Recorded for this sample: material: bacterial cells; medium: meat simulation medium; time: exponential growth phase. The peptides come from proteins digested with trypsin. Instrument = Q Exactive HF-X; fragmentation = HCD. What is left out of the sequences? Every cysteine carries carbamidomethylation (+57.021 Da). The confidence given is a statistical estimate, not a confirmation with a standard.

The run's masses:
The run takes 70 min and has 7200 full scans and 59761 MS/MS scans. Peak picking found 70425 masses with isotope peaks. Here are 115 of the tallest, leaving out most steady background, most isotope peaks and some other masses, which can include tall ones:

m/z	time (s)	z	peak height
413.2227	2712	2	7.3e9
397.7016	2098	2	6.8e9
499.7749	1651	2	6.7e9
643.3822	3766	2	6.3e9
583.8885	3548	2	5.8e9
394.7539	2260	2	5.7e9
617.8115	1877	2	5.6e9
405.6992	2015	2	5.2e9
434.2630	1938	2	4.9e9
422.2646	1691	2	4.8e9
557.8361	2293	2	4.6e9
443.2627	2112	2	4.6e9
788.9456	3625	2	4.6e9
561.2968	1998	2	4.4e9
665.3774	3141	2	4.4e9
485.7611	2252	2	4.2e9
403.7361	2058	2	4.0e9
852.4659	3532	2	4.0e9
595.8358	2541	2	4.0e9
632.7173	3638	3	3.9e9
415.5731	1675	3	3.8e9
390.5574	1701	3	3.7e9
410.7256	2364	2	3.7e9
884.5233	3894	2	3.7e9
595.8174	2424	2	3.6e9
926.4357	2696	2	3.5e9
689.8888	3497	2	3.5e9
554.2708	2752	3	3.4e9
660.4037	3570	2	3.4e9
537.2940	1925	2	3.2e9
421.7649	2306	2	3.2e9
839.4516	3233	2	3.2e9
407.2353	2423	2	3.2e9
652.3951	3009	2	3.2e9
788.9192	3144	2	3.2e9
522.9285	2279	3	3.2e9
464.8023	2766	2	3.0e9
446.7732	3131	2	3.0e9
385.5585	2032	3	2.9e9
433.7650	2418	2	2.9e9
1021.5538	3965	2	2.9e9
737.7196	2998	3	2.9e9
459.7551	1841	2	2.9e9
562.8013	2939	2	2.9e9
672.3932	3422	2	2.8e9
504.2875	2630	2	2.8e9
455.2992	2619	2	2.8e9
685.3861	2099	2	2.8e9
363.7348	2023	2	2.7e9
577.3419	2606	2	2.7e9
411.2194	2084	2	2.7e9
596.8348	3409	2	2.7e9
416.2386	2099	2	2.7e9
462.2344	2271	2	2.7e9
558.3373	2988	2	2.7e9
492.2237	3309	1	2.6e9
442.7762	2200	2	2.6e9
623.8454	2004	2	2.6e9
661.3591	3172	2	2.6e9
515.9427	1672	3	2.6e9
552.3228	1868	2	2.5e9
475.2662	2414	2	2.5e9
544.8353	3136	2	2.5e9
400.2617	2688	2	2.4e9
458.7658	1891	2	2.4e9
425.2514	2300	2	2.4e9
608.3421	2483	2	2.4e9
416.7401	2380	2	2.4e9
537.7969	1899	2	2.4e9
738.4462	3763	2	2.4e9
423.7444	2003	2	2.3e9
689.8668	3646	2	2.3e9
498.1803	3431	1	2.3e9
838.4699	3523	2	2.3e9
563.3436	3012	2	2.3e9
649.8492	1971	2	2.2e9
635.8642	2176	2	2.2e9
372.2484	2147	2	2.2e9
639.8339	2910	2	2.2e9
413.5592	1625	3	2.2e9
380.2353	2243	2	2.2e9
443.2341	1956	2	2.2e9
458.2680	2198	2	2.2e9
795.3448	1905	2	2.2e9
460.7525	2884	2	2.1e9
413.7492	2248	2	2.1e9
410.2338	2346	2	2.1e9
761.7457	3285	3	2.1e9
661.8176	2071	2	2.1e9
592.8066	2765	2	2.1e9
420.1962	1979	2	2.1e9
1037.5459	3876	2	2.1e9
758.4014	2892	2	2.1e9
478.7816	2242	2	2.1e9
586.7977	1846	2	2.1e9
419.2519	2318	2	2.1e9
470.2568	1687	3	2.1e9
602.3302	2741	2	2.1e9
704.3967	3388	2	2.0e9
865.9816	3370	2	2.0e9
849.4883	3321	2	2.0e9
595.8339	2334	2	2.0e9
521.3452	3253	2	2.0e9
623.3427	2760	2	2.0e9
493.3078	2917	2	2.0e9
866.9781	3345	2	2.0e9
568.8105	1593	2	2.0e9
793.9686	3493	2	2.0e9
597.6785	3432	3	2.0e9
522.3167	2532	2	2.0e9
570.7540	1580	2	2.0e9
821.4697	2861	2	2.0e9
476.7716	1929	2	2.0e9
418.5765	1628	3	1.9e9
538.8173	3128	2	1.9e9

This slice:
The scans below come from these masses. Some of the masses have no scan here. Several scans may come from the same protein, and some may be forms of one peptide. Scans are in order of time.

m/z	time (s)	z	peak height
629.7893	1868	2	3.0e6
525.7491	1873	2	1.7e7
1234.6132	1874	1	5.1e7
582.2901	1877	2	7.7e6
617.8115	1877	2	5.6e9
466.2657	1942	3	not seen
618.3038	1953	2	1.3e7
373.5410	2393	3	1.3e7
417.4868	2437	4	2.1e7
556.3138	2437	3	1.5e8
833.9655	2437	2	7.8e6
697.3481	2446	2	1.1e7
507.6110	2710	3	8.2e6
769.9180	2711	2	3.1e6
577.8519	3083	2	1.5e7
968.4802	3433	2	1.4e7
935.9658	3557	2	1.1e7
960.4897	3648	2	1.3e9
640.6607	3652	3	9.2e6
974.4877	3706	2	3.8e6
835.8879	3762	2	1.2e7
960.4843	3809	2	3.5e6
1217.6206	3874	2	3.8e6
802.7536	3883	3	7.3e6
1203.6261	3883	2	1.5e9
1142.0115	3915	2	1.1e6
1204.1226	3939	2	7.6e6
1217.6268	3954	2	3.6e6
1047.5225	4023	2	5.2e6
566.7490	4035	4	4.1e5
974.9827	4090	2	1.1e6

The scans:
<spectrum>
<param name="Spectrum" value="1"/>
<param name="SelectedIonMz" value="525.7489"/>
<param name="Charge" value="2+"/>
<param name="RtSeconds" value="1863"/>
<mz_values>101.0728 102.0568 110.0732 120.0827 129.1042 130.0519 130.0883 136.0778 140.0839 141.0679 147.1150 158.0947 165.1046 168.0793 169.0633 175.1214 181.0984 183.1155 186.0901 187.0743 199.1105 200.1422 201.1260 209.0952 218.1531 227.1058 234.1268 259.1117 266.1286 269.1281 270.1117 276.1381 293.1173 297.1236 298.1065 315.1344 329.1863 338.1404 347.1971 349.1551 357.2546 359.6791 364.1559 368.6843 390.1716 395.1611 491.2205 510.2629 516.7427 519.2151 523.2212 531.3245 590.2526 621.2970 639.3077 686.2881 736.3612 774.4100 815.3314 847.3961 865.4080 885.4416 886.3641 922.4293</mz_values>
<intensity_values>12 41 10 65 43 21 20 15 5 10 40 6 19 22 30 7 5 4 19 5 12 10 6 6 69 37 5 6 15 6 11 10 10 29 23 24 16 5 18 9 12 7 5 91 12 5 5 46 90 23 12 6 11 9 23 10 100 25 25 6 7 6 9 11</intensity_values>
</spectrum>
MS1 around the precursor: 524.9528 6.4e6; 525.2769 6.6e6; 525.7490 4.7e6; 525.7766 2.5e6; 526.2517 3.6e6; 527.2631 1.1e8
Possible peptides:
1. QGEPEYEAK | 99%
Interpreted peaks:
| m/z | ion |
|---|---|
| 147.1150 | y1 |
| 218.1531 | y2 |
| 347.1971 | y3 |
| 510.2629 | y4 |
| 639.3077 | y5 |
| 736.3612 | y6 |
| 368.6843 | y6^2 |
| 865.4080 | y7 |
| 922.4293 | y8 |
| 186.0901 | b2 |
| 315.1344 | b3 |
| 129.1042 | y1-H2O |
| 130.0883 | y1-NH3 |
| 200.1422 | y2-H2O |
| 201.1260 | y2-NH3 |
| 329.1863 | y3-H2O |
| 621.2970 | y5-H2O |
| 359.6791 | y6-H2O^2 |
| 847.3961 | y7-H2O |
| 168.0793 | b2-H2O |
| 169.0633 | b2-NH3 |
| 297.1236 | b3-H2O |
| 298.1065 | b3-NH3 |
| 395.1611 | b4-NH3 |
| 523.2212 | b5-H2O |
| 686.2881 | b6-H2O |
| 815.3314 | b7-H2O |
| 886.3641 | b8-H2O |
| 101.0728 | a1 |
| 158.0947 | a2 |
| 516.7427 | precursor-H2O^2 |
| 187.0743 | internal GE |
| 199.1105 | internal EP-CO |
| 209.0952 | internal EP-H2O |
| 227.1058 | internal EP |
| 293.1173 | internal EY |
| 364.1559 | internal YEA |
| 390.1716 | internal PEY |
| 519.2151 | internal EPEY |
| 590.2526 | internal PEYEA |
| 102.0568 | imm(E) |
| 136.0778 | imm(Y) |

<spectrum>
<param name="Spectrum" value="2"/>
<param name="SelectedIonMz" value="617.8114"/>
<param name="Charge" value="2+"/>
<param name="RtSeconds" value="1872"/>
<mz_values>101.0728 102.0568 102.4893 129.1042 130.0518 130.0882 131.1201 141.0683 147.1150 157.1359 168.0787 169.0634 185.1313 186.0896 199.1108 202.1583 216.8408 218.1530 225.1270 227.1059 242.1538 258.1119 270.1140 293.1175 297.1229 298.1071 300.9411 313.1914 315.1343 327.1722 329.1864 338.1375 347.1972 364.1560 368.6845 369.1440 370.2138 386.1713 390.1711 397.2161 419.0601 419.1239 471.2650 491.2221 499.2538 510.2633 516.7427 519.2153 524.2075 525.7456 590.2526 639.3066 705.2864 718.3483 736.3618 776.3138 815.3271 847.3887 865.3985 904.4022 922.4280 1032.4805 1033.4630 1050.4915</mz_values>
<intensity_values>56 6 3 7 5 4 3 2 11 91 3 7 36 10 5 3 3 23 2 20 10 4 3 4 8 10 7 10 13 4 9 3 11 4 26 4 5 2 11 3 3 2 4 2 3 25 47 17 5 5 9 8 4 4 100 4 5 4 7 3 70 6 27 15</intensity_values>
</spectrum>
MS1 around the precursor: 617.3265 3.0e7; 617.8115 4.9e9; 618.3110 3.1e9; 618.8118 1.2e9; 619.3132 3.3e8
Relative to scan 1, the neutral mass is about 184.12 Da heavier. Recurring here: that scan's y2, y3, y4, y5, y6, y6^2, y7 and y8. Moved by the same mass: scan 1's b2 to 370.2138 (b4 here), b3 to 499.2538 (b5 here).
Possible peptides:
1. ALQGEPEYEAK | 99%
Interpreted peaks:
| m/z | ion |
|---|---|
| 147.1150 | y1 |
| 218.1530 | y2 |
| 347.1972 | y3 |
| 510.2633 | y4 |
| 639.3066 | y5 |
| 736.3618 | y6 |
| 368.6845 | y6^2 |
| 865.3985 | y7 |
| 922.4280 | y8 |
| 1050.4915 | y9 |
| 525.7456 | y9^2 |
| 185.1313 | b2 |
| 313.1914 | b3 |
| 370.2138 | b4 |
| 499.2538 | b5 |
| 129.1042 | y1-H2O |
| 130.0882 | y1-NH3 |
| 329.1864 | y3-H2O |
| 718.3483 | y6-H2O |
| 847.3887 | y7-H2O |
| 1032.4805 | y9-H2O |
| 1033.4630 | y9-NH3 |
| 516.7427 | y9-H2O^2 |
| 157.1359 | a2 |
| 471.2650 | a5 |
| 186.0896 | internal QG |
| 199.1108 | internal EP-CO |
| 227.1059 | internal EP |
| 242.1538 | internal LQ |
| 293.1175 | internal EY |
| 297.1229 | internal QGE-H2O |
| 315.1343 | internal QGE |
| 364.1560 | internal YEA |
| 390.1711 | internal PEY |
| 519.2153 | internal EPEY |
| 590.2526 | internal PEYEA |
| 101.0728 | imm(Q) |
| 102.0568 | imm(E) |

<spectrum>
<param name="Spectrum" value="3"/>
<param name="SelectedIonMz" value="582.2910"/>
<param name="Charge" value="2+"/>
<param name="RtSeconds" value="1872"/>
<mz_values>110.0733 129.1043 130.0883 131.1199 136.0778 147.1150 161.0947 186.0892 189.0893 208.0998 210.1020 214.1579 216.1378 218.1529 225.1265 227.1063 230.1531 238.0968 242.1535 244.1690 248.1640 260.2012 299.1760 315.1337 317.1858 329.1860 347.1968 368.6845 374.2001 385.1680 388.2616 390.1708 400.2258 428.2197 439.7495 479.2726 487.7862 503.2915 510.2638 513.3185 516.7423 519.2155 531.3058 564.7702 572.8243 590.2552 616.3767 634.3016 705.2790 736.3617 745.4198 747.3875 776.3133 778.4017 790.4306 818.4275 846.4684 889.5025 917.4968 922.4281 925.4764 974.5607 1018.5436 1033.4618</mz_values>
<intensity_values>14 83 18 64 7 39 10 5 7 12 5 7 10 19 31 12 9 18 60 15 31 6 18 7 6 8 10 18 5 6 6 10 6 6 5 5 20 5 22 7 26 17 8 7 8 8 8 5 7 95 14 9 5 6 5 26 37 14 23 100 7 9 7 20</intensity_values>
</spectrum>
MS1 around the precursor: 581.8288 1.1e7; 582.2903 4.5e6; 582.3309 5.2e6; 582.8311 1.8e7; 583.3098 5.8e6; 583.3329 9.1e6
Against scan 2, this peptide measures about 71.04 Da lighter. Shared peaks include that scan's y1, y2, y3, y4, y6, y6^2 and y8. Moved by the same mass: scan 2's b3 to 242.1535 (b2 here), b4 to 299.1760 (b3 here), b5 to 428.2197 (b4 here).
Possible peptides:
1. LQGEPEYEAK | 99%
Interpreted peaks:
| m/z | ion |
|---|---|
| 147.1150 | y1 |
| 218.1529 | y2 |
| 347.1968 | y3 |
| 510.2638 | y4 |
| 736.3617 | y6 |
| 368.6845 | y6^2 |
| 922.4281 | y8 |
| 242.1535 | b2 |
| 299.1760 | b3 |
| 428.2197 | b4 |
| 129.1043 | y1-H2O |
| 130.0883 | y1-NH3 |
| 329.1860 | y3-H2O |
| 1033.4618 | y9-NH3 |
| 516.7423 | y9-H2O^2 |
| 225.1265 | b2-NH3 |
| 214.1579 | a2 |
| 400.2258 | a4 |
| 186.0892 | internal QG |
| 227.1063 | internal EP |
| 315.1337 | internal QGE |
| 390.1708 | internal PEY |
| 519.2155 | internal EPEY |
| 590.2552 | internal PEYEA |
| 136.0778 | imm(Y) |

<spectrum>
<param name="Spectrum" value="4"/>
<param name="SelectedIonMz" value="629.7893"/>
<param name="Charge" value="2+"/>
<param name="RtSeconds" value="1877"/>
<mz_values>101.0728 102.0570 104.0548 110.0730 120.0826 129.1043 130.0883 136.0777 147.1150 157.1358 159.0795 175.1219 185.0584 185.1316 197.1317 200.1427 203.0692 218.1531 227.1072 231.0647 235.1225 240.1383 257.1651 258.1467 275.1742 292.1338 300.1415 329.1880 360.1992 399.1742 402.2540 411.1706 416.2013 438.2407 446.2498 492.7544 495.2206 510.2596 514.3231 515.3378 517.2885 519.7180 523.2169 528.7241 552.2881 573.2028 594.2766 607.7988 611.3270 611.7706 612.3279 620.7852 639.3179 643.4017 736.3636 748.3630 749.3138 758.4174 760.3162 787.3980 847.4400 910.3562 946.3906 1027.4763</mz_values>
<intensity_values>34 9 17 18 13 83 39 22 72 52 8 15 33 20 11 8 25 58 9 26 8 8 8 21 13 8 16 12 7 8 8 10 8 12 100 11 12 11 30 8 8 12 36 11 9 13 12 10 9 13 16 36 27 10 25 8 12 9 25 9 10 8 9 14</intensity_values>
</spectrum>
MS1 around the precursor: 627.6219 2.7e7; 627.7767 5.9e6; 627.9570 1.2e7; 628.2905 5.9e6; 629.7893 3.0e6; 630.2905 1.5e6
Compared with scan 2, the neutral mass is about 23.96 Da heavier. Recurring here: scan 2's b2, y1, y2, y4 and y6. Shifted by that mass: scan 2's b5 to 523.2169, y8 to 946.3906.
Possible peptides:
1. ALQGEPEYEAK with an aluminium ion in place of three protons (+23.958 Da) (unlocalised) | 90%
Interpreted peaks:
| m/z | ion |
|---|---|
| 147.1150 | y1 |
| 218.1531 | y2 |
| 510.2596 | y4 |
| 736.3636 | y6 |
| 946.3906 | y8 |
| 594.2766 | y10^2 |
| 185.1316 | b2 |
| 523.2169 | b5 |
| 749.3138 | b7 |
| 129.1043 | y1-H2O |
| 130.0883 | y1-NH3 |
| 200.1427 | y2-H2O |
| 329.1880 | y3-H2O |
| 528.7241 | y9-H2O^2 |
| 157.1358 | a2 |
| 495.2206 | a5 |
| 620.7852 | precursor-H2O^2 |
| 101.0728 | imm(Q) |
| 102.0570 | imm(E) |
| 136.0777 | imm(Y) |

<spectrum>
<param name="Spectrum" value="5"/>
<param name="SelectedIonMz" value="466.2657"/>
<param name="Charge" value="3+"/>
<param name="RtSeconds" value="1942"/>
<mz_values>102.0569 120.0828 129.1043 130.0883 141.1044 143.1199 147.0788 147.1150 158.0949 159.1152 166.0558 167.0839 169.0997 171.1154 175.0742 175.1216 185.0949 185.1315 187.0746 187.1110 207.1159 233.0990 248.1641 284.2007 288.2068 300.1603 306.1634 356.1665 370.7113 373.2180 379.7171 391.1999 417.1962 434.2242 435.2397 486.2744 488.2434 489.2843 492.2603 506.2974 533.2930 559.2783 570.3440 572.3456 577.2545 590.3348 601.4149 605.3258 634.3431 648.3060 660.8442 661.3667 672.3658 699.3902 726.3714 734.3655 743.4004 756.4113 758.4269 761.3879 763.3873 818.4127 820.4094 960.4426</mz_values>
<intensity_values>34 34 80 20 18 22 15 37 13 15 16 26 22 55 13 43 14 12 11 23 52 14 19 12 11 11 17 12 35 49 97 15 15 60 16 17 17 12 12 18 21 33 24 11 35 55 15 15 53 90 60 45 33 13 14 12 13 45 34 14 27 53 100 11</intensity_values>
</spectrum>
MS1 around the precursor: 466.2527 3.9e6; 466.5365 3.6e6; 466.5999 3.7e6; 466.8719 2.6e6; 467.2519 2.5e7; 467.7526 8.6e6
Possible peptides:
1. KSVVTGVEM[Oxidation]FRK | 90%
Interpreted peaks:
| m/z | ion |
|---|---|
| 147.1150 | y1 |
| 726.3714 | y5 |
| 492.2603 | y8^2 |
| 572.3456 | b6 |
| 130.0883 | y1-NH3 |
| 120.0828 | imm(F) |

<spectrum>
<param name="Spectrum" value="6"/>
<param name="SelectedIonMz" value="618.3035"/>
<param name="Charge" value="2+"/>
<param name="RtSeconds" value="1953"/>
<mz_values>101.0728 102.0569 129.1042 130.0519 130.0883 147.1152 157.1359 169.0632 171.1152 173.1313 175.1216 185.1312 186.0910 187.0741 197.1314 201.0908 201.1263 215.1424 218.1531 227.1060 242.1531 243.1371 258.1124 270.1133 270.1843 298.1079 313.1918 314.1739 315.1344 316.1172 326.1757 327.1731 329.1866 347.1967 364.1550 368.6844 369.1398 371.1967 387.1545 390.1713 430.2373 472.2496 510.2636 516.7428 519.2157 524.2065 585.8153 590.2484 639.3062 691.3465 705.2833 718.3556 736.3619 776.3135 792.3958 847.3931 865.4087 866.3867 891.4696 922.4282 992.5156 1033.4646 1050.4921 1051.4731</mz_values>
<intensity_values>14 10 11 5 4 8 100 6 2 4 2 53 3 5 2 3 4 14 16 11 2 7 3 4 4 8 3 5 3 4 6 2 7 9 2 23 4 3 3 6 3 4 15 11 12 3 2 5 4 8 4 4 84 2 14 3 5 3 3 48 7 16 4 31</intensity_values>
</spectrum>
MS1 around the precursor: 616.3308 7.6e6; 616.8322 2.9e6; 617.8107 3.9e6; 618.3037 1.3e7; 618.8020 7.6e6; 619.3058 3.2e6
Relative to scan 2, the neutral mass is about 0.98 Da heavier. Recurring here: scan 2's y2, y3, y4, y5, y6, y6^2, y7 and y8. Shifted by that mass: scan 2's b3 to 314.1739, b4 to 371.1967, y9 to 1051.4731.
Possible peptides:
1. ALQ[Deamidated]GEPEYEAK | 99%
Interpreted peaks:
| m/z | ion |
|---|---|
| 147.1152 | y1 |
| 218.1531 | y2 |
| 347.1967 | y3 |
| 510.2636 | y4 |
| 639.3062 | y5 |
| 736.3619 | y6 |
| 368.6844 | y6^2 |
| 865.4087 | y7 |
| 922.4282 | y8 |
| 1051.4731 | y9 |
| 185.1312 | b2 |
| 314.1739 | b3 |
| 371.1967 | b4 |
| 129.1042 | y1-H2O |
| 130.0883 | y1-NH3 |
| 201.1263 | y2-NH3 |
| 329.1866 | y3-H2O |
| 718.3556 | y6-H2O |
| 847.3931 | y7-H2O |
| 1033.4646 | y9-H2O |
| 157.1359 | a2 |
| 187.0741 | internal Q[Deamidated]G |
| 201.0908 | internal EA |
| 215.1424 | internal LQ[Deamidated]-CO |
| 227.1060 | internal EP |
| 243.1371 | internal LQ[Deamidated] |
| 298.1079 | internal Q[Deamidated]GE-H2O |
| 316.1172 | internal Q[Deamidated]GE |
| 364.1550 | internal YEA |
| 390.1713 | internal PEY |
| 519.2157 | internal EPEY |
| 102.0569 | imm(E) |

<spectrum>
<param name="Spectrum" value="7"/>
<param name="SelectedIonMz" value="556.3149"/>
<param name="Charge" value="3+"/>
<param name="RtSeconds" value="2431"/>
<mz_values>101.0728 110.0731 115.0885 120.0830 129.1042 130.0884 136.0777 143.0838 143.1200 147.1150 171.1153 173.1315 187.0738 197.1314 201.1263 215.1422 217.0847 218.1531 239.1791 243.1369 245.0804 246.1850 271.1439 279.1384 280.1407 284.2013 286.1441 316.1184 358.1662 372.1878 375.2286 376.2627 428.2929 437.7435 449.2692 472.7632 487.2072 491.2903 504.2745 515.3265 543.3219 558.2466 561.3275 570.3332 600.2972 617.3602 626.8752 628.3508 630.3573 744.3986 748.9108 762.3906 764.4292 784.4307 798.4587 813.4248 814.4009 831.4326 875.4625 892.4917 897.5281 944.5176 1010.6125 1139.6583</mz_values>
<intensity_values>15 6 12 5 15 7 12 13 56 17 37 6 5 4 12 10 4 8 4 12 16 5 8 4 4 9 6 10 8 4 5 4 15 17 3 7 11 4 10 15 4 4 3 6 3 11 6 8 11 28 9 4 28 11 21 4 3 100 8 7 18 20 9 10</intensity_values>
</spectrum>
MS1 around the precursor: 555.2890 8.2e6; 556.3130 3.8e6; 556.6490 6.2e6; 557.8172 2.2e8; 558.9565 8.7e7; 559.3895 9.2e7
Possible peptides:
1. VADEIEIVGIHDTKK | 99%
Interpreted peaks:
| m/z | ion |
|---|---|
| 147.1150 | y1 |
| 376.2627 | y3 |
| 491.2903 | y4 |
| 628.3508 | y5 |
| 798.4587 | y7 |
| 897.5281 | y8 |
| 449.2692 | y8^2 |
| 1010.6125 | y9 |
| 1139.6583 | y10 |
| 570.3332 | y10^2 |
| 626.8752 | y11^2 |
| 748.9108 | y13^2 |
| 784.4307 | y14^2 |
| 171.1153 | b2 |
| 286.1441 | b3 |
| 129.1042 | y1-H2O |
| 130.0884 | y1-NH3 |
| 561.3275 | y10-H2O^2 |
| 143.1200 | a2 |
| 316.1184 | internal ADE |
| 358.1662 | internal DEI |
| 487.2072 | internal DEIE |
| 110.0731 | imm(H) |

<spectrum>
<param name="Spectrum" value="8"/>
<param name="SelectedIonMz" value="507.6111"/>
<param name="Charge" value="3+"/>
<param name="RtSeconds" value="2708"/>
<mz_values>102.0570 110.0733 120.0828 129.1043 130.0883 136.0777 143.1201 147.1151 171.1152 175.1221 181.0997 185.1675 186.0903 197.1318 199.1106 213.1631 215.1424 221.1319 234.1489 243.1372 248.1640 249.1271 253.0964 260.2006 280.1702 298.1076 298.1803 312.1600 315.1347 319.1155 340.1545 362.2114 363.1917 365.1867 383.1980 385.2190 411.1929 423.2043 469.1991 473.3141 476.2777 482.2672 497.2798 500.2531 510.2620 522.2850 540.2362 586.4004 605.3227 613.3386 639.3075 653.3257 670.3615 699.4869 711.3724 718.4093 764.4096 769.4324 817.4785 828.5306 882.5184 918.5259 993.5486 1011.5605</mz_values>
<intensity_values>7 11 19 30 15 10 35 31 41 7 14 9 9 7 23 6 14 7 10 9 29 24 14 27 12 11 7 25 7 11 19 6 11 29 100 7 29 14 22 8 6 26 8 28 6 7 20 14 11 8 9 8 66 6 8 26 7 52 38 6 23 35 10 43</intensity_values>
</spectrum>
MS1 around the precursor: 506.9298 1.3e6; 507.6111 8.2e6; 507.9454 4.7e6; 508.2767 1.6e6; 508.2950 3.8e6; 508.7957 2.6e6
Against scan 7, the neutral mass is about 146.11 Da lighter. Recurring here: scan 7's b2 and y1. Moved by the same mass, divided by the ion's charge: scan 7's y14^2 to 711.3724 (y13^2 here).
Possible peptides:
1. VAD[Dehydrated]EIEIVGIHDTK | 55%
2. VADE[Dehydrated]IEIVGIHDTK | 25%
3. VADEIE[Dehydrated]IVGIHDTK | 5%
Interpreted peaks for the first candidate:
| m/z | ion |
|---|---|
| 147.1151 | y1 |
| 248.1640 | y2 |
| 363.1917 | y3 |
| 500.2531 | y4 |
| 613.3386 | y5 |
| 670.3615 | y6 |
| 769.4324 | y7 |
| 385.2190 | y7^2 |
| 882.5184 | y8 |
| 1011.5605 | y9 |
| 711.3724 | y13^2 |
| 171.1152 | b2 |
| 510.2620 | b5 |
| 639.3075 | b6 |
| 129.1043 | y1-H2O |
| 130.0883 | y1-NH3 |
| 993.5486 | y9-H2O |
| 497.2798 | y9-H2O^2 |
| 143.1201 | a2 |
| 482.2672 | a5 |
| 298.1076 | internal AD[Dehydrated]E |
| 340.1545 | internal D[Dehydrated]EI |
| 411.1929 | internal AD[Dehydrated]EI |
| 423.2043 | internal GIHD |
| 469.1991 | internal D[Dehydrated]EIE |
| 102.0570 | imm(E) |
| 110.0733 | imm(H) |

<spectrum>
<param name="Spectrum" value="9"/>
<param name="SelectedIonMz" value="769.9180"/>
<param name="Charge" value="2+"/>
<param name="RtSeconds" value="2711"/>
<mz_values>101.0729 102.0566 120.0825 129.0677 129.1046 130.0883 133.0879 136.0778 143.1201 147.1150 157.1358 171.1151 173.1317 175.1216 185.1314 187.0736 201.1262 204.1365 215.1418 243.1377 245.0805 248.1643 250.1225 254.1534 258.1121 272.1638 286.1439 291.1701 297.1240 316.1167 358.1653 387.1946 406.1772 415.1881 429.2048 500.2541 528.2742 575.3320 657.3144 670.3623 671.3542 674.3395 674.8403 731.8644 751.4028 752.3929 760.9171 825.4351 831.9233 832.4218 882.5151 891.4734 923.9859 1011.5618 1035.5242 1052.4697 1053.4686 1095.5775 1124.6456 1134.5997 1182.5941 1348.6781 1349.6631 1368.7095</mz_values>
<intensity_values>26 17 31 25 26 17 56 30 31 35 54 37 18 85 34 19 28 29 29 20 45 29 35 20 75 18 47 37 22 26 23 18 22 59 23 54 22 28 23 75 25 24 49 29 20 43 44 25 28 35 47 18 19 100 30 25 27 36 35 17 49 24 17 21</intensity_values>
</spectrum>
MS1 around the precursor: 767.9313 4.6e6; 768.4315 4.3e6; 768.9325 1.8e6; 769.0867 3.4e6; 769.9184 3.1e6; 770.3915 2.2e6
Compared with scan 7, this peptide measures about 128.10 Da lighter. Recurring here: scan 7's b2, b3 and y1. Moved by the same mass: that scan's y3 to 248.1643 (y2 here), y5 to 500.2541 (y4 here), y7 to 670.3623 (y6 here), y9 to 882.5151 (y8 here), y10 to 1011.5618 (y9 here).
Possible peptides:
1. VADEIEIVGIHDTK | 99%
Interpreted peaks:
| m/z | ion |
|---|---|
| 147.1150 | y1 |
| 248.1643 | y2 |
| 500.2541 | y4 |
| 670.3623 | y6 |
| 882.5151 | y8 |
| 1011.5618 | y9 |
| 1124.6456 | y10 |
| 1368.7095 | y12 |
| 171.1151 | b2 |
| 286.1439 | b3 |
| 415.1881 | b4 |
| 528.2742 | b5 |
| 657.3144 | b6 |
| 129.1046 | y1-H2O |
| 130.0883 | y1-NH3 |
| 752.3929 | b7-H2O |
| 143.1201 | a2 |
| 387.1946 | a4 |
| 760.9171 | precursor-H2O^2 |
| 316.1167 | internal ADE |
| 358.1653 | internal DEI |
| 429.2048 | internal ADEI |
| 102.0566 | imm(E) |
Probably mixed in: AGEVSGFTTNPSLMK, charge 2, m/z 769.89; its peaks: b2 129.0677, b3 258.1121, y5 575.3320, y8 891.4734, y11 1182.5941

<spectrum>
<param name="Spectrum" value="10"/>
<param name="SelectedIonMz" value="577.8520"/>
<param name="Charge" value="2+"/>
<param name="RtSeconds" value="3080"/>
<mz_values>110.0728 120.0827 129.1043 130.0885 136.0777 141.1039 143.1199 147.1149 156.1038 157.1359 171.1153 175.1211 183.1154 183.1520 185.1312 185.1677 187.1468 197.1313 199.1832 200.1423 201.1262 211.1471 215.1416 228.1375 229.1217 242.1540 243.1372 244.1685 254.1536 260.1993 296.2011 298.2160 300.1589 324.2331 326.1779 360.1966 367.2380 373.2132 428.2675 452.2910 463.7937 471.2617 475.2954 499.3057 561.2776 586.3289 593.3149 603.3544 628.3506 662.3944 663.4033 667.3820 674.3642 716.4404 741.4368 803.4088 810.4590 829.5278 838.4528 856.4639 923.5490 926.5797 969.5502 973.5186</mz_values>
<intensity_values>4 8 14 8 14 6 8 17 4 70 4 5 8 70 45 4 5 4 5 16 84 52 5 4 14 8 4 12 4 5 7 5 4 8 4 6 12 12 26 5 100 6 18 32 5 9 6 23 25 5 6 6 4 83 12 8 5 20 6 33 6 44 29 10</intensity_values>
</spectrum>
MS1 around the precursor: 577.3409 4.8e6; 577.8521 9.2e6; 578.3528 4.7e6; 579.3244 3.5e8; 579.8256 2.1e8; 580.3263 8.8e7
Possible peptides:
1. DIPIIQGSALK | 99%
Interpreted peaks:
| m/z | ion |
|---|---|
| 147.1149 | y1 |
| 260.1993 | y2 |
| 475.2954 | y5 |
| 603.3544 | y6 |
| 716.4404 | y7 |
| 829.5278 | y8 |
| 926.5797 | y9 |
| 463.7937 | y9^2 |
| 229.1217 | b2 |
| 326.1779 | b3 |
| 129.1043 | y1-H2O |
| 130.0885 | y1-NH3 |
| 586.3289 | y6-NH3 |
| 662.3944 | b6-H2O |
| 201.1262 | a2 |
| 324.2331 | internal IPI |
| 452.2910 | internal PIIQ |

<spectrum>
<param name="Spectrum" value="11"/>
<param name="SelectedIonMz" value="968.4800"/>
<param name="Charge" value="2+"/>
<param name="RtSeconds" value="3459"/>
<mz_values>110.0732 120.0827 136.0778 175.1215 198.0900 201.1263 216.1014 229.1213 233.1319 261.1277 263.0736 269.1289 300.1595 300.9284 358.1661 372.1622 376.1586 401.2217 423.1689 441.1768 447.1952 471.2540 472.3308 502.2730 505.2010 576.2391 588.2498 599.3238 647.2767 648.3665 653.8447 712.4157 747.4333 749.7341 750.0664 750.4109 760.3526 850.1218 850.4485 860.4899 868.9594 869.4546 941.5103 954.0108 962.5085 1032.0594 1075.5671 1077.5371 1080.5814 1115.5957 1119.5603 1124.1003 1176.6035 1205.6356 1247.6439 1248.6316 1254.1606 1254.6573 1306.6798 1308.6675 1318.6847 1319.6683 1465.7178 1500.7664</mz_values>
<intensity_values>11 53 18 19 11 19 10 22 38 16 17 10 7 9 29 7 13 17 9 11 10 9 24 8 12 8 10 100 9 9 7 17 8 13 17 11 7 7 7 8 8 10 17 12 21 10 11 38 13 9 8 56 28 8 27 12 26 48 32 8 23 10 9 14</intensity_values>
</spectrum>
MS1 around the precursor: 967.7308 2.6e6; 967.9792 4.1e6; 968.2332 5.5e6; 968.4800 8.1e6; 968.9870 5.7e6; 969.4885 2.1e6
Possible peptides:
1. IDELM[Oxidation]AAVDSYIPTPER | 90%
Interpreted peaks:
| m/z | ion |
|---|---|
| 175.1215 | y1 |
| 401.2217 | y3 |
| 502.2730 | y4 |
| 599.3238 | y5 |
| 712.4157 | y6 |
| 962.5085 | y8 |
| 1077.5371 | y9 |
| 1176.6035 | y10 |
| 1247.6439 | y11 |
| 1318.6847 | y12 |
| 1465.7178 | y13 |
| 229.1213 | b2 |
| 358.1661 | b3 |
| 471.2540 | b4 |
| 201.1263 | a2 |
| 505.2010 | internal DELM[Oxidation] |
| 136.0778 | imm(Y) |

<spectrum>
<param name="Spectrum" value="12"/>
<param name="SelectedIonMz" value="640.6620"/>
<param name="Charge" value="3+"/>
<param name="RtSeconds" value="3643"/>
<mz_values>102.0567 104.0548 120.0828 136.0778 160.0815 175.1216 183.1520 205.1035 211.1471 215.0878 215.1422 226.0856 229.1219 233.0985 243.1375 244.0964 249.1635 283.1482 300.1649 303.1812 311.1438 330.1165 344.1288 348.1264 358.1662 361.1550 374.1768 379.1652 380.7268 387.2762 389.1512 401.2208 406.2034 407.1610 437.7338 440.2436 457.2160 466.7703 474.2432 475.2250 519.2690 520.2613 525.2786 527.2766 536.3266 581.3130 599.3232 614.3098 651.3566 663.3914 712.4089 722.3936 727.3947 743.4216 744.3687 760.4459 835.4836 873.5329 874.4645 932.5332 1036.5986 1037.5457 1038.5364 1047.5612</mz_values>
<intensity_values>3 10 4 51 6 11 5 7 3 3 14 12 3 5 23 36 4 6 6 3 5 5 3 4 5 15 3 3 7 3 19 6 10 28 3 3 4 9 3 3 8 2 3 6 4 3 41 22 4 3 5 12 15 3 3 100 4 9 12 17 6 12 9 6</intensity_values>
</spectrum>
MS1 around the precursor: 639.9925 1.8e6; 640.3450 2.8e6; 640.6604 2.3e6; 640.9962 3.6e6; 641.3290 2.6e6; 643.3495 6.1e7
Compared with scan 11, the neutral mass is about 15.98 Da lighter. Recurring here: that scan's b2, b3, y1, y3, y5 and y6.
Possible peptides:
1. IDELMAAVDSYIPTPER | 90%
Interpreted peaks:
| m/z | ion |
|---|---|
| 175.1216 | y1 |
| 401.2208 | y3 |
| 599.3232 | y5 |
| 300.1649 | y5^2 |
| 712.4089 | y6 |
| 229.1219 | b2 |
| 358.1662 | b3 |
| 744.3687 | b7 |
| 581.3130 | y5-H2O |
| 374.1768 | internal ELM |
| 102.0567 | imm(E) |
| 104.0548 | imm(M) |
| 136.0778 | imm(Y) |

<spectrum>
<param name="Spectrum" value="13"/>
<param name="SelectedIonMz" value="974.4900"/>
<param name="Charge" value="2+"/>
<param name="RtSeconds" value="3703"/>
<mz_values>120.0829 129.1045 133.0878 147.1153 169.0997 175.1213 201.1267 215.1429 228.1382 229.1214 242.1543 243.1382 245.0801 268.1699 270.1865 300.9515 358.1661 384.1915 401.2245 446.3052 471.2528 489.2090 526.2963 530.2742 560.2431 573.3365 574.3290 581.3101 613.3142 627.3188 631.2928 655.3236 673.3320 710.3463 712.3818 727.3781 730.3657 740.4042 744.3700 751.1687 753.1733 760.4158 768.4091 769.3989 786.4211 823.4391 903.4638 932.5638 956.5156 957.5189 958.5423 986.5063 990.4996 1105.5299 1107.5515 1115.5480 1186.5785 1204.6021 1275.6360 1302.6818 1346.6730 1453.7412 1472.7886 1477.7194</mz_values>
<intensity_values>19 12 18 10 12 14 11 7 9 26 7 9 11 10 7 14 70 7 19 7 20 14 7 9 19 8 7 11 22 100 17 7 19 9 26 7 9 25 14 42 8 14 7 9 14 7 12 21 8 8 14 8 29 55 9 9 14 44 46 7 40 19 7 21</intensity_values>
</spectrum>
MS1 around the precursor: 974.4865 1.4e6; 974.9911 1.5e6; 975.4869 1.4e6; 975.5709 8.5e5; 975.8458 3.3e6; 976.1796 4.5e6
Against scan 12, this peptide measures about 28.00 Da heavier. Recurring here: that scan's b2, b3, b7, y1 and y3. Moved by the same mass: scan 12's y5 to 627.3188, y6 to 740.4042.
Possible peptides:
1. IDELMAAVDSYIPT[Formyl]PER | 90%
Interpreted peaks:
| m/z | ion |
|---|---|
| 175.1213 | y1 |
| 401.2245 | y3 |
| 627.3188 | y5 |
| 740.4042 | y6 |
| 903.4638 | y7 |
| 990.4996 | y8 |
| 1105.5299 | y9 |
| 1204.6021 | y10 |
| 1275.6360 | y11 |
| 1346.6730 | y12 |
| 1477.7194 | y13 |
| 229.1214 | b2 |
| 358.1661 | b3 |
| 471.2528 | b4 |
| 673.3320 | b6 |
| 744.3700 | b7 |
| 384.1915 | y3-NH3 |
| 655.3236 | b6-H2O |
| 201.1267 | a2 |
| 215.1429 | internal EL-CO |
| 242.1543 | internal AAV |
| 243.1382 | internal EL |
| 245.0801 | internal DE |
| 489.2090 | internal DELM |

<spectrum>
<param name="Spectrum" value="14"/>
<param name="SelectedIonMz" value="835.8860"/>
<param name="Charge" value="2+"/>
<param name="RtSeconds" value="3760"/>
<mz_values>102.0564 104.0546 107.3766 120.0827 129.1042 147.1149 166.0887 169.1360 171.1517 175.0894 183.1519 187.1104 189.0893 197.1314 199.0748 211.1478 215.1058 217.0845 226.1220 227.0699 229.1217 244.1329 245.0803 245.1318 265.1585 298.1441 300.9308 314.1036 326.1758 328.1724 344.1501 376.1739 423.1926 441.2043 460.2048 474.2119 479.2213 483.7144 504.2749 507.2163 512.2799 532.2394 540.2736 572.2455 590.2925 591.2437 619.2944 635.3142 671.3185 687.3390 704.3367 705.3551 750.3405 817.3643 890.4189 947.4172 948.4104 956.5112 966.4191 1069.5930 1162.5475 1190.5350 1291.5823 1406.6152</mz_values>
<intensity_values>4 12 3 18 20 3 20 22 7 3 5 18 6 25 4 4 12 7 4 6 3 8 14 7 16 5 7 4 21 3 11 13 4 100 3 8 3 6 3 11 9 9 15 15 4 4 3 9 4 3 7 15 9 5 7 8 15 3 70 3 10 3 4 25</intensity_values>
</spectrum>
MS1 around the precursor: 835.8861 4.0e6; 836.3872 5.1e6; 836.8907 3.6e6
Possible peptides:
1. DTDKPFMMPVEDVF | 99%
Interpreted peaks:
| m/z | ion |
|---|---|
| 166.0887 | y1 |
| 265.1585 | y2 |
| 705.3551 | y6 |
| 217.0845 | b2 |
| 460.2048 | b4 |
| 704.3367 | b6 |
| 966.4191 | b8 |
| 483.7144 | b8^2 |
| 532.2394 | b9^2 |
| 1162.5475 | b10 |
| 1291.5823 | b11 |
| 1406.6152 | b12 |
| 590.2925 | y5-H2O |
| 687.3390 | y6-H2O |
| 199.0748 | b2-H2O |
| 314.1036 | b3-H2O |
| 817.3643 | b7-H2O |
| 948.4104 | b8-H2O |
| 189.0893 | a2 |
| 326.1758 | internal PVE |
| 328.1724 | internal MPV |
| 344.1501 | internal VED |
| 376.1739 | internal PFM |
| 441.2043 | internal PVED |
| 507.2163 | internal PFMM |
| 540.2736 | internal PVEDV |
| 102.0564 | imm(E) |
| 104.0546 | imm(M) |
| 120.0827 | imm(F) |

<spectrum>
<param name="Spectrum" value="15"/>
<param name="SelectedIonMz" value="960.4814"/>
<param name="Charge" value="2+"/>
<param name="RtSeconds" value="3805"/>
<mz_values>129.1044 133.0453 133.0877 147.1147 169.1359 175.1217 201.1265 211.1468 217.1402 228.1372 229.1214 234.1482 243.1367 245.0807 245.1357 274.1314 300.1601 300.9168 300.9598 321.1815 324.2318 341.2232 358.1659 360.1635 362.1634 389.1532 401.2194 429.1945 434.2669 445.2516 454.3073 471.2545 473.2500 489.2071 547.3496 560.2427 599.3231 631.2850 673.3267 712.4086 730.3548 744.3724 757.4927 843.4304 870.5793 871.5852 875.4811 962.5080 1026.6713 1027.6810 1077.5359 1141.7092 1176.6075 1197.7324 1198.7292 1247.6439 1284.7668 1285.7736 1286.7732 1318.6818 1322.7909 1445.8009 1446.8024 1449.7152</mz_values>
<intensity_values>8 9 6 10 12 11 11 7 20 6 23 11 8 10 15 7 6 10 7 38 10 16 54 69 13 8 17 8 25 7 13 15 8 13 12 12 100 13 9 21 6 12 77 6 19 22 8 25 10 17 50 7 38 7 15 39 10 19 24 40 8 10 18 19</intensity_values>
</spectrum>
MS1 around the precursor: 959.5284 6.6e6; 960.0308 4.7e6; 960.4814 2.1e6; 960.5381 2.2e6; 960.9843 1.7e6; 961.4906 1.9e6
Same neutral mass as scan 12, at another charge, but 3 min later. Recurring here: that scan's b2, b3, b7, y1, y3, y5 and y6.
Possible peptides:
1. IDELMAAVDSYIPTPER | 90%
Interpreted peaks:
| m/z | ion |
|---|---|
| 175.1217 | y1 |
| 401.2194 | y3 |
| 599.3231 | y5 |
| 712.4086 | y6 |
| 875.4811 | y7 |
| 962.5080 | y8 |
| 1077.5359 | y9 |
| 1176.6075 | y10 |
| 1247.6439 | y11 |
| 1318.6818 | y12 |
| 1449.7152 | y13 |
| 229.1214 | b2 |
| 358.1659 | b3 |
| 471.2545 | b4 |
| 673.3267 | b6 |
| 744.3724 | b7 |
| 201.1265 | a2 |
| 211.1468 | internal IP |
| 243.1367 | internal EL |
| 245.0807 | internal DE |
| 489.2071 | internal DELM |
Probably mixed in: IMDLCSGNGVIPLLLSSK, charge 2, m/z 959.03; its peaks: y1 147.1147, y2 234.1482, b2 245.1357, y3 321.1815, b3 360.1635, y4 434.2669, b4 473.2500, y5 547.3496, y7 757.4927, y8 870.5793, y10 1026.6713, y12 1197.7324, y13 1284.7668

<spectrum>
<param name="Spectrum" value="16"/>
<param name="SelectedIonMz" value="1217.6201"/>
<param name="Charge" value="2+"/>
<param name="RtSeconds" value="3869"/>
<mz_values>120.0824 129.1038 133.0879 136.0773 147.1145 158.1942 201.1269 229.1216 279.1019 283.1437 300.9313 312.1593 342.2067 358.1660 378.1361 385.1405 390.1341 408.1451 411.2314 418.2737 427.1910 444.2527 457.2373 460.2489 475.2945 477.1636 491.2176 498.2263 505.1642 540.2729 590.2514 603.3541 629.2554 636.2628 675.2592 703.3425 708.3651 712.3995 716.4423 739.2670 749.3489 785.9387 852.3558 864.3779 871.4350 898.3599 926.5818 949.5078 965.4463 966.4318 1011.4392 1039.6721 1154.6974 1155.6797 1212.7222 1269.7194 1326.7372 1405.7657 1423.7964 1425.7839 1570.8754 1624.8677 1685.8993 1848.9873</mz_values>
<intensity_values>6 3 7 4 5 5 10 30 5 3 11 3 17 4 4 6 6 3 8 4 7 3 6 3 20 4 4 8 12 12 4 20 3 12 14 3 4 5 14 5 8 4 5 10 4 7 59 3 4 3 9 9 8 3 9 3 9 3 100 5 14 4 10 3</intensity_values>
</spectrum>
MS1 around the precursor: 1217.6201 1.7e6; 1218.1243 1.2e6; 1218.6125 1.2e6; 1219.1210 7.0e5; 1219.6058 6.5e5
Compared with scan 10, the neutral mass is about 1279.54 Da heavier. Recurring here: that scan's b2, y1, y5, y6, y7 and y9.
Possible peptides:
1. DLLS[Formyl]EYDFPGDDIPIIQGSALK | 60%
Interpreted peaks:
| m/z | ion |
|---|---|
| 147.1145 | y1 |
| 418.2737 | y4 |
| 475.2945 | y5 |
| 603.3541 | y6 |
| 716.4423 | y7 |
| 926.5818 | y9 |
| 1039.6721 | y10 |
| 1154.6974 | y11 |
| 1269.7194 | y12 |
| 1326.7372 | y13 |
| 1423.7964 | y14 |
| 712.3995 | y14^2 |
| 1570.8754 | y15 |
| 785.9387 | y15^2 |
| 1685.8993 | y16 |
| 1848.9873 | y17 |
| 229.1216 | b2 |
| 342.2067 | b3 |
| 457.2373 | b4 |
| 749.3489 | b6 |
| 864.3779 | b7 |
| 1011.4392 | b8 |
| 129.1038 | y1-H2O |
| 1405.7657 | y14-H2O |
| 201.1269 | a2 |
| 279.1019 | internal YD |
| 358.1660 | internal LS[Formyl]E |
| 385.1405 | internal PGDD |
| 390.1341 | internal S[Formyl]EY-H2O |
| 408.1451 | internal S[Formyl]EY |
| 498.2263 | internal PGDDI |
| 120.0824 | imm(F) |
| 136.0773 | imm(Y) |

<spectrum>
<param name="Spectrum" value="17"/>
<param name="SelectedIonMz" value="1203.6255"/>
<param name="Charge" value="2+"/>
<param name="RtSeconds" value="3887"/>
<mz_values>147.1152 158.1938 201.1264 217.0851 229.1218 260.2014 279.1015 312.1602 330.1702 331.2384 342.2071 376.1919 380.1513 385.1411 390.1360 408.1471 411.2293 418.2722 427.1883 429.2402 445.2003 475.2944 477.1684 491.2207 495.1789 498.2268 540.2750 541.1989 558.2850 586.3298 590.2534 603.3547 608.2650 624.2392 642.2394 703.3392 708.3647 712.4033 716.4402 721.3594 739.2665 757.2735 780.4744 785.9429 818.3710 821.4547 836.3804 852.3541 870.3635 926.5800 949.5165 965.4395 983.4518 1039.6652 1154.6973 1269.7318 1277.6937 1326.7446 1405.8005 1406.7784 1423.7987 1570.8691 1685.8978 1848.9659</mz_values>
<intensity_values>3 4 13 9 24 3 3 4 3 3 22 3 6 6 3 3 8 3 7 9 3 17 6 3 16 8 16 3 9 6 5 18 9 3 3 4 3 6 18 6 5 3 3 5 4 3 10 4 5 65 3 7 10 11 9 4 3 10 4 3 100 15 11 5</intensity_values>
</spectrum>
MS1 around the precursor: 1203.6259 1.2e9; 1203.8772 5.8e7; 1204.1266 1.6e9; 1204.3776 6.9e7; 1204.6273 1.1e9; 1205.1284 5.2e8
Relative to scan 10, the neutral mass is about 1251.55 Da heavier. The peaks in common include scan 10's b2, y1, y2, y5, y6, y7 and y9.
Possible peptides:
1. DLLSEYDFPGDDIPIIQGSALK | 99%
Interpreted peaks:
| m/z | ion |
|---|---|
| 147.1152 | y1 |
| 260.2014 | y2 |
| 331.2384 | y3 |
| 418.2722 | y4 |
| 475.2944 | y5 |
| 603.3547 | y6 |
| 716.4402 | y7 |
| 926.5800 | y9 |
| 1039.6652 | y10 |
| 1154.6973 | y11 |
| 1269.7318 | y12 |
| 1326.7446 | y13 |
| 1423.7987 | y14 |
| 712.4033 | y14^2 |
| 1570.8691 | y15 |
| 785.9429 | y15^2 |
| 1685.8978 | y16 |
| 1848.9659 | y17 |
| 229.1218 | b2 |
| 342.2071 | b3 |
| 429.2402 | b4 |
| 558.2850 | b5 |
| 836.3804 | b7 |
| 983.4518 | b8 |
| 586.3298 | y6-NH3 |
| 1405.8005 | y14-H2O |
| 1406.7784 | y14-NH3 |
| 411.2293 | b4-H2O |
| 540.2750 | b5-H2O |
| 703.3392 | b6-H2O |
| 818.3710 | b7-H2O |
| 965.4395 | b8-H2O |
| 201.1264 | a2 |
| 217.0851 | internal SE |
| 279.1015 | internal YD |
| 312.1602 | internal LSE-H2O |
| 330.1702 | internal LSE |
| 380.1513 | internal SEY |
| 385.1411 | internal PGDD |
| 390.1360 | internal EYD-H2O |
| 408.1471 | internal EYD |
| 495.1789 | internal SEYD |
| 498.2268 | internal PGDDI |

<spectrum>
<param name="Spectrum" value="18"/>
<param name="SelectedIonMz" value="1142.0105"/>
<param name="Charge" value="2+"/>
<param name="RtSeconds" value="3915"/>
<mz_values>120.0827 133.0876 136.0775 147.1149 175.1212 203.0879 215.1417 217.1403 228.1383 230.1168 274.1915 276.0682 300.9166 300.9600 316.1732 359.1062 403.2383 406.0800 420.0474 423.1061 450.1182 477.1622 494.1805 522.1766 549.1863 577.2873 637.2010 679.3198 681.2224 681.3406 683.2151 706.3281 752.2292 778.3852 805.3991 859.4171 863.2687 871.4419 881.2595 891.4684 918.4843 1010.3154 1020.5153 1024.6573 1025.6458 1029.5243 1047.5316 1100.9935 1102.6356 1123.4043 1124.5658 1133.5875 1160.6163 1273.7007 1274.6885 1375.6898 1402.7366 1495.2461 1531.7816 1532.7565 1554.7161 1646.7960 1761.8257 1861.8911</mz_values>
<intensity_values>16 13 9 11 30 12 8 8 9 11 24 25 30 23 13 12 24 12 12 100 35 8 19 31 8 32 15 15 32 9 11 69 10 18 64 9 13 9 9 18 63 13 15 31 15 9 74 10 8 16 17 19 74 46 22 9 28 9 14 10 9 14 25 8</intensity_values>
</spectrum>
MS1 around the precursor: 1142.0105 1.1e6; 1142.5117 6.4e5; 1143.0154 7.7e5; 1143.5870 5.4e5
Possible peptides: none found

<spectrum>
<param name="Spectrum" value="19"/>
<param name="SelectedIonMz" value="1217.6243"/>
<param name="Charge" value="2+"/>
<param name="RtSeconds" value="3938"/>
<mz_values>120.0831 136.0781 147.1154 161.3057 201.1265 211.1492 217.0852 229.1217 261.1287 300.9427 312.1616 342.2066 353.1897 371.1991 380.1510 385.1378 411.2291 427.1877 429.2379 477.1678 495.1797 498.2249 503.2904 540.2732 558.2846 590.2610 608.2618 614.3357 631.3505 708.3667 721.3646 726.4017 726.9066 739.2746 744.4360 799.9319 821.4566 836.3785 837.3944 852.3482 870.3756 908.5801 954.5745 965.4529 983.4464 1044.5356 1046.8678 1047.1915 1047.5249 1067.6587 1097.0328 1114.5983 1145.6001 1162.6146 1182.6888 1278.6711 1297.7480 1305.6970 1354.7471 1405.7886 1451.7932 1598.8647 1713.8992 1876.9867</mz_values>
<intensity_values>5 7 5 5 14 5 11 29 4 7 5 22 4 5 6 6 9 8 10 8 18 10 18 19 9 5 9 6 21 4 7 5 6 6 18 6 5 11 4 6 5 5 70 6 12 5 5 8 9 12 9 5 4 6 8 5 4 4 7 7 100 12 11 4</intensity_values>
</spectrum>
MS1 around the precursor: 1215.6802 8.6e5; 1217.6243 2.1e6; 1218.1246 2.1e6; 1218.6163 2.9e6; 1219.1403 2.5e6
Compared with scan 17, the neutral mass is about 28.00 Da heavier. Shared peaks include scan 17's b2, b3, b4, b5, b7, b8 and y1. Moved by the same mass: scan 17's y5 to 503.2904, y6 to 631.3505, y7 to 744.4360, y9 to 954.5745, y10 to 1067.6587.
Possible peptides:
1. DLLSEYDFPGDDIPIIQGS[Formyl]ALK | 85%
Interpreted peaks:
| m/z | ion |
|---|---|
| 147.1154 | y1 |
| 503.2904 | y5 |
| 631.3505 | y6 |
| 744.4360 | y7 |
| 954.5745 | y9 |
| 1067.6587 | y10 |
| 1182.6888 | y11 |
| 1354.7471 | y13 |
| 1451.7932 | y14 |
| 726.4017 | y14^2 |
| 1598.8647 | y15 |
| 799.9319 | y15^2 |
| 1713.8992 | y16 |
| 229.1217 | b2 |
| 342.2066 | b3 |
| 429.2379 | b4 |
| 558.2846 | b5 |
| 836.3785 | b7 |
| 983.4464 | b8 |
| 411.2291 | b4-H2O |
| 540.2732 | b5-H2O |
| 201.1265 | a2 |
| 211.1492 | internal IP |
| 217.0852 | internal SE |
| 380.1510 | internal SEY |
| 385.1378 | internal PGDD |
| 495.1797 | internal SEYD |
| 498.2249 | internal PGDDI |
| 120.0831 | imm(F) |
| 136.0781 | imm(Y) |
| 726.9066 | y14^2+i |

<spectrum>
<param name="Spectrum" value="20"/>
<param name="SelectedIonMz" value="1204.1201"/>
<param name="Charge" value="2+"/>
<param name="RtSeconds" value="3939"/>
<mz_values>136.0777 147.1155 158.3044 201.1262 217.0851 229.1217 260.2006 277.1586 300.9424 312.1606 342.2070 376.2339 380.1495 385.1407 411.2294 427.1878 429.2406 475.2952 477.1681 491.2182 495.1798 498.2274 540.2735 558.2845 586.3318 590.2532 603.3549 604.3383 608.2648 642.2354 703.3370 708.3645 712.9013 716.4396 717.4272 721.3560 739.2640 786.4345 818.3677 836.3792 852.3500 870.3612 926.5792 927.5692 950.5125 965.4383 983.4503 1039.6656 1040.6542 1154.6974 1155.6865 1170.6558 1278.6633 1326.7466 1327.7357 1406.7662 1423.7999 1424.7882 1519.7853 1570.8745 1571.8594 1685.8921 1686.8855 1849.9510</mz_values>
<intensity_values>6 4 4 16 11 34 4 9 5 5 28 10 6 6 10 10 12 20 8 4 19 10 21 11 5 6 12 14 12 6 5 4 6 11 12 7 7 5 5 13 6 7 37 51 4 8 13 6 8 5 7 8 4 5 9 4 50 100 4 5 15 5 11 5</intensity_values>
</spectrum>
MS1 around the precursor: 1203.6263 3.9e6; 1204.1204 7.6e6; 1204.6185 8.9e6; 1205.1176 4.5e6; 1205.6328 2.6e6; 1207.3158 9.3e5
Compared with scan 17, this peptide measures about 0.99 Da heavier. Recurring here: that scan's b3, b4, b5, b7, b8, y1, y2 and y5. Moved by the same mass: scan 17's y6 to 604.3383, y7 to 717.4272, y9 to 927.5692, y10 to 1040.6542, y11 to 1155.6865.
Possible peptides:
1. DLLSEYDFPGDDIPIIQ[Deamidated]GSALK | 95%
Interpreted peaks:
| m/z | ion |
|---|---|
| 147.1155 | y1 |
| 260.2006 | y2 |
| 475.2952 | y5 |
| 604.3383 | y6 |
| 717.4272 | y7 |
| 927.5692 | y9 |
| 1040.6542 | y10 |
| 1155.6865 | y11 |
| 1327.7357 | y13 |
| 1424.7882 | y14 |
| 712.9013 | y14^2 |
| 1571.8594 | y15 |
| 786.4345 | y15^2 |
| 1686.8855 | y16 |
| 1849.9510 | y17 |
| 229.1217 | b2 |
| 342.2070 | b3 |
| 429.2406 | b4 |
| 558.2845 | b5 |
| 721.3560 | b6 |
| 836.3792 | b7 |
| 983.4503 | b8 |
| 586.3318 | y6-H2O |
| 1406.7662 | y14-H2O |
| 411.2294 | b4-H2O |
| 540.2735 | b5-H2O |
| 703.3370 | b6-H2O |
| 818.3677 | b7-H2O |
| 965.4383 | b8-H2O |
| 201.1262 | a2 |
| 217.0851 | internal SE |
| 380.1495 | internal SEY |
| 385.1407 | internal PGDD |
| 495.1798 | internal SEYD |
| 498.2274 | internal PGDDI |
| 136.0777 | imm(Y) |

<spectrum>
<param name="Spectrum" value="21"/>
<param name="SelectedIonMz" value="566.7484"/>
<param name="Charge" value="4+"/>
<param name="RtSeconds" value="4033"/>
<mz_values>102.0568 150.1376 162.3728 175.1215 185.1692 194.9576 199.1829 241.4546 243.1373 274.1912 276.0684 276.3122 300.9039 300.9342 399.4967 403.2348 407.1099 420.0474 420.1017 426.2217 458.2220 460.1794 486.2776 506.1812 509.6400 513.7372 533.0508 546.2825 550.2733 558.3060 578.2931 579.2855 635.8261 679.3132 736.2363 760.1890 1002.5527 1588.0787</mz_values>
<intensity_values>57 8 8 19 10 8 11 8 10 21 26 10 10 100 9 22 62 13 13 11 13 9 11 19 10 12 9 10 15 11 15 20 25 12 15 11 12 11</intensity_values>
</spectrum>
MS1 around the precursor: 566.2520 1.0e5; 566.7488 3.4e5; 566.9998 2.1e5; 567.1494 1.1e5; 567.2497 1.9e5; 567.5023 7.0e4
Possible peptides:
1. CDMVDDEELLELVEM[Oxidation]EVR, carrying an aluminium ion in place of three protons (+23.958 Da) at an undetermined site | 90%
Interpreted peaks:
| m/z | ion |
|---|---|
| 175.1215 | y1 |
| 274.1912 | y2 |
| 403.2348 | y3 |
| 550.2733 | y4 |
| 458.2220 | y7^2 |
| 579.2855 | y9^2 |
| 635.8261 | y10^2 |
| 276.0684 | b2 |
| 407.1099 | b3 |
| 506.1812 | b4 |
| 736.2363 | b6 |
| 486.2776 | y4-CH4SO |
| 426.2217 | y7-CH4SO^2 |
| 513.7372 | y8-H2O^2 |
| 102.0568 | imm(E) |

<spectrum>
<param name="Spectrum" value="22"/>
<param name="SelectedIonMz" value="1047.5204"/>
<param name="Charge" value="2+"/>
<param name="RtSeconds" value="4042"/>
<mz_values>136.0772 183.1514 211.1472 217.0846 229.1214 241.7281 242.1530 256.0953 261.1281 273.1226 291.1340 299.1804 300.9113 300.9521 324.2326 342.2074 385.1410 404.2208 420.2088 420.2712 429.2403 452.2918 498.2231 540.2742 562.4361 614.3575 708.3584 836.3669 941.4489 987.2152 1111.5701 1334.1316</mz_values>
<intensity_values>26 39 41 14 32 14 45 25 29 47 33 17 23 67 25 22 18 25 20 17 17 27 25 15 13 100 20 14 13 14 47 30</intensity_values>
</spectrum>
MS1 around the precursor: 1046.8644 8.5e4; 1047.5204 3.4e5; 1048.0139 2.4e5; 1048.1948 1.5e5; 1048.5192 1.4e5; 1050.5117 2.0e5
Relative to scan 17, this peptide measures about 312.21 Da lighter. The peaks in common include that scan's b2, b3 and b4. Shifted by that mass: scan 17's y7 to 404.2208 (y4 here), y9 to 614.3575 (y6 here), y14 to 1111.5701 (y11 here).
Possible peptides:
1. DLLSEYDFPGDDIPIIQGS | 90%
Interpreted peaks:
| m/z | ion |
|---|---|
| 291.1340 | y3 |
| 404.2208 | y4 |
| 614.3575 | y6 |
| 1111.5701 | y11 |
| 229.1214 | b2 |
| 342.2074 | b3 |
| 429.2403 | b4 |
| 273.1226 | y3-H2O |
| 540.2742 | b5-H2O |
| 183.1514 | internal IP-CO |
| 211.1472 | internal IP |
| 217.0846 | internal SE |
| 242.1530 | internal IQ |
| 324.2326 | internal IPI |
| 385.1410 | internal PGDD |
| 452.2918 | internal PIIQ |
| 498.2231 | internal PGDDI |
| 136.0772 | imm(Y) |

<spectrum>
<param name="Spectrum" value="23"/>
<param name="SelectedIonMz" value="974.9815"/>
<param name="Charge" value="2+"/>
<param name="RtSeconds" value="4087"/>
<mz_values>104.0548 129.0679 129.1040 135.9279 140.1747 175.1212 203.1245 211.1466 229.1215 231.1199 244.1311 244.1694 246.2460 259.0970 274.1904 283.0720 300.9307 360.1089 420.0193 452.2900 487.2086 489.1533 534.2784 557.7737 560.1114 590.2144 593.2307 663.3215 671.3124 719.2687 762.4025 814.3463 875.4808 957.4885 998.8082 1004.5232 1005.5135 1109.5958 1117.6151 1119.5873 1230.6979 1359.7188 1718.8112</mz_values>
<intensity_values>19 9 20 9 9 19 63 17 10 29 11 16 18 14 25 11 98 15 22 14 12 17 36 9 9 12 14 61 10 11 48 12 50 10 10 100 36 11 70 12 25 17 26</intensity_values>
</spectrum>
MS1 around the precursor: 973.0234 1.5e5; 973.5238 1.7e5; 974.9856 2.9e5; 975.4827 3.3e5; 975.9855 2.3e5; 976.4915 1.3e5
Possible peptides:
1. MVDDEELLELVEMEVR | 99%
Interpreted peaks:
| m/z | ion |
|---|---|
| 175.1212 | y1 |
| 274.1904 | y2 |
| 534.2784 | y4 |
| 663.3215 | y5 |
| 762.4025 | y6 |
| 875.4808 | y7 |
| 1004.5232 | y8 |
| 1117.6151 | y9 |
| 1230.6979 | y10 |
| 1359.7188 | y11 |
| 1718.8112 | y14 |
| 231.1199 | b2 |
| 590.2144 | b5 |
| 719.2687 | b6 |
| 814.3463 | b7-H2O |
| 203.1245 | a2 |
| 229.1215 | internal VE |
| 259.0970 | internal EE |
| 360.1089 | internal DDE |
| 487.2086 | internal DEEL |
| 489.1533 | internal DDEE |
| 104.0548 | imm(M) |

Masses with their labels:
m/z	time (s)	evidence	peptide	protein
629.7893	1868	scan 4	ALQGEPEYEAK with an aluminium ion in place of three protons (+23.958 Da) (unlocalised)	tuf
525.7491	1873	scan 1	QGEPEYEAK	tuf
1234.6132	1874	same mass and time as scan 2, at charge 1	ALQGEPEYEAK	tuf
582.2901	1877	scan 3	LQGEPEYEAK	tuf
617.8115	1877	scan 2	ALQGEPEYEAK	tuf
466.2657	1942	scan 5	KSVVTGVEM[Oxidation]FRK	tuf
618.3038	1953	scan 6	ALQ[Deamidated]GEPEYEAK	tuf
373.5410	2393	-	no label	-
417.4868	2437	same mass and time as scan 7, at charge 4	VADEIEIVGIHDTKK	tuf
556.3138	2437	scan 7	VADEIEIVGIHDTKK	tuf
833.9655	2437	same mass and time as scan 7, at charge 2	VADEIEIVGIHDTKK	tuf
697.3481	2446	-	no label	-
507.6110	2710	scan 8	VAD[Dehydrated]EIEIVGIHDTK (site uncertain)	tuf
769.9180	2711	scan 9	VADEIEIVGIHDTK	tuf
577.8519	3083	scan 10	DIPIIQGSALK	tuf
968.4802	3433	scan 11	IDELM[Oxidation]AAVDSYIPTPER	tuf
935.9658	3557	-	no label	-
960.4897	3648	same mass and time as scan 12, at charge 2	IDELMAAVDSYIPTPER	tuf
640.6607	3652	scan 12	IDELMAAVDSYIPTPER	tuf
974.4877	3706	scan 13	IDELMAAVDSYIPT[Formyl]PER	tuf
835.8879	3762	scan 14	DTDKPFMMPVEDVF	tuf
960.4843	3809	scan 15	IDELMAAVDSYIPTPER	tuf
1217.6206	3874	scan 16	DLLS[Formyl]EYDFPGDDIPIIQGSALK (uncertain)	tuf, if the peptide is right
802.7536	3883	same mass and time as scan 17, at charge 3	DLLSEYDFPGDDIPIIQGSALK	tuf
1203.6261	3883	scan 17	DLLSEYDFPGDDIPIIQGSALK	tuf
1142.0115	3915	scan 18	no label	-
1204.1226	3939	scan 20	DLLSEYDFPGDDIPIIQ[Deamidated]GSALK	tuf
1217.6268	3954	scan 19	DLLSEYDFPGDDIPIIQGS[Formyl]ALK	tuf
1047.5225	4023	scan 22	DLLSEYDFPGDDIPIIQGS	tuf
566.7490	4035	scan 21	CDMVDDEELLELVEM[Oxidation]EVR with an aluminium ion in place of three protons (+23.958 Da); the site is not settled	tuf
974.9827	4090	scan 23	MVDDEELLELVEMEVR	tuf

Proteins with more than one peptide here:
- Scans 1, 2, 3, 4, 5, 6, 7, 8, 9, 10, 11, 12, 13, 14, 15, 17, 19, 20, 21, 22 and 23: 13 peptides of Elongation factor Tu (tuf, A0A1D2KGU1). These scans cover residues 138-219 and 239-264 of its 394 residues. Scan 16 may belong here too.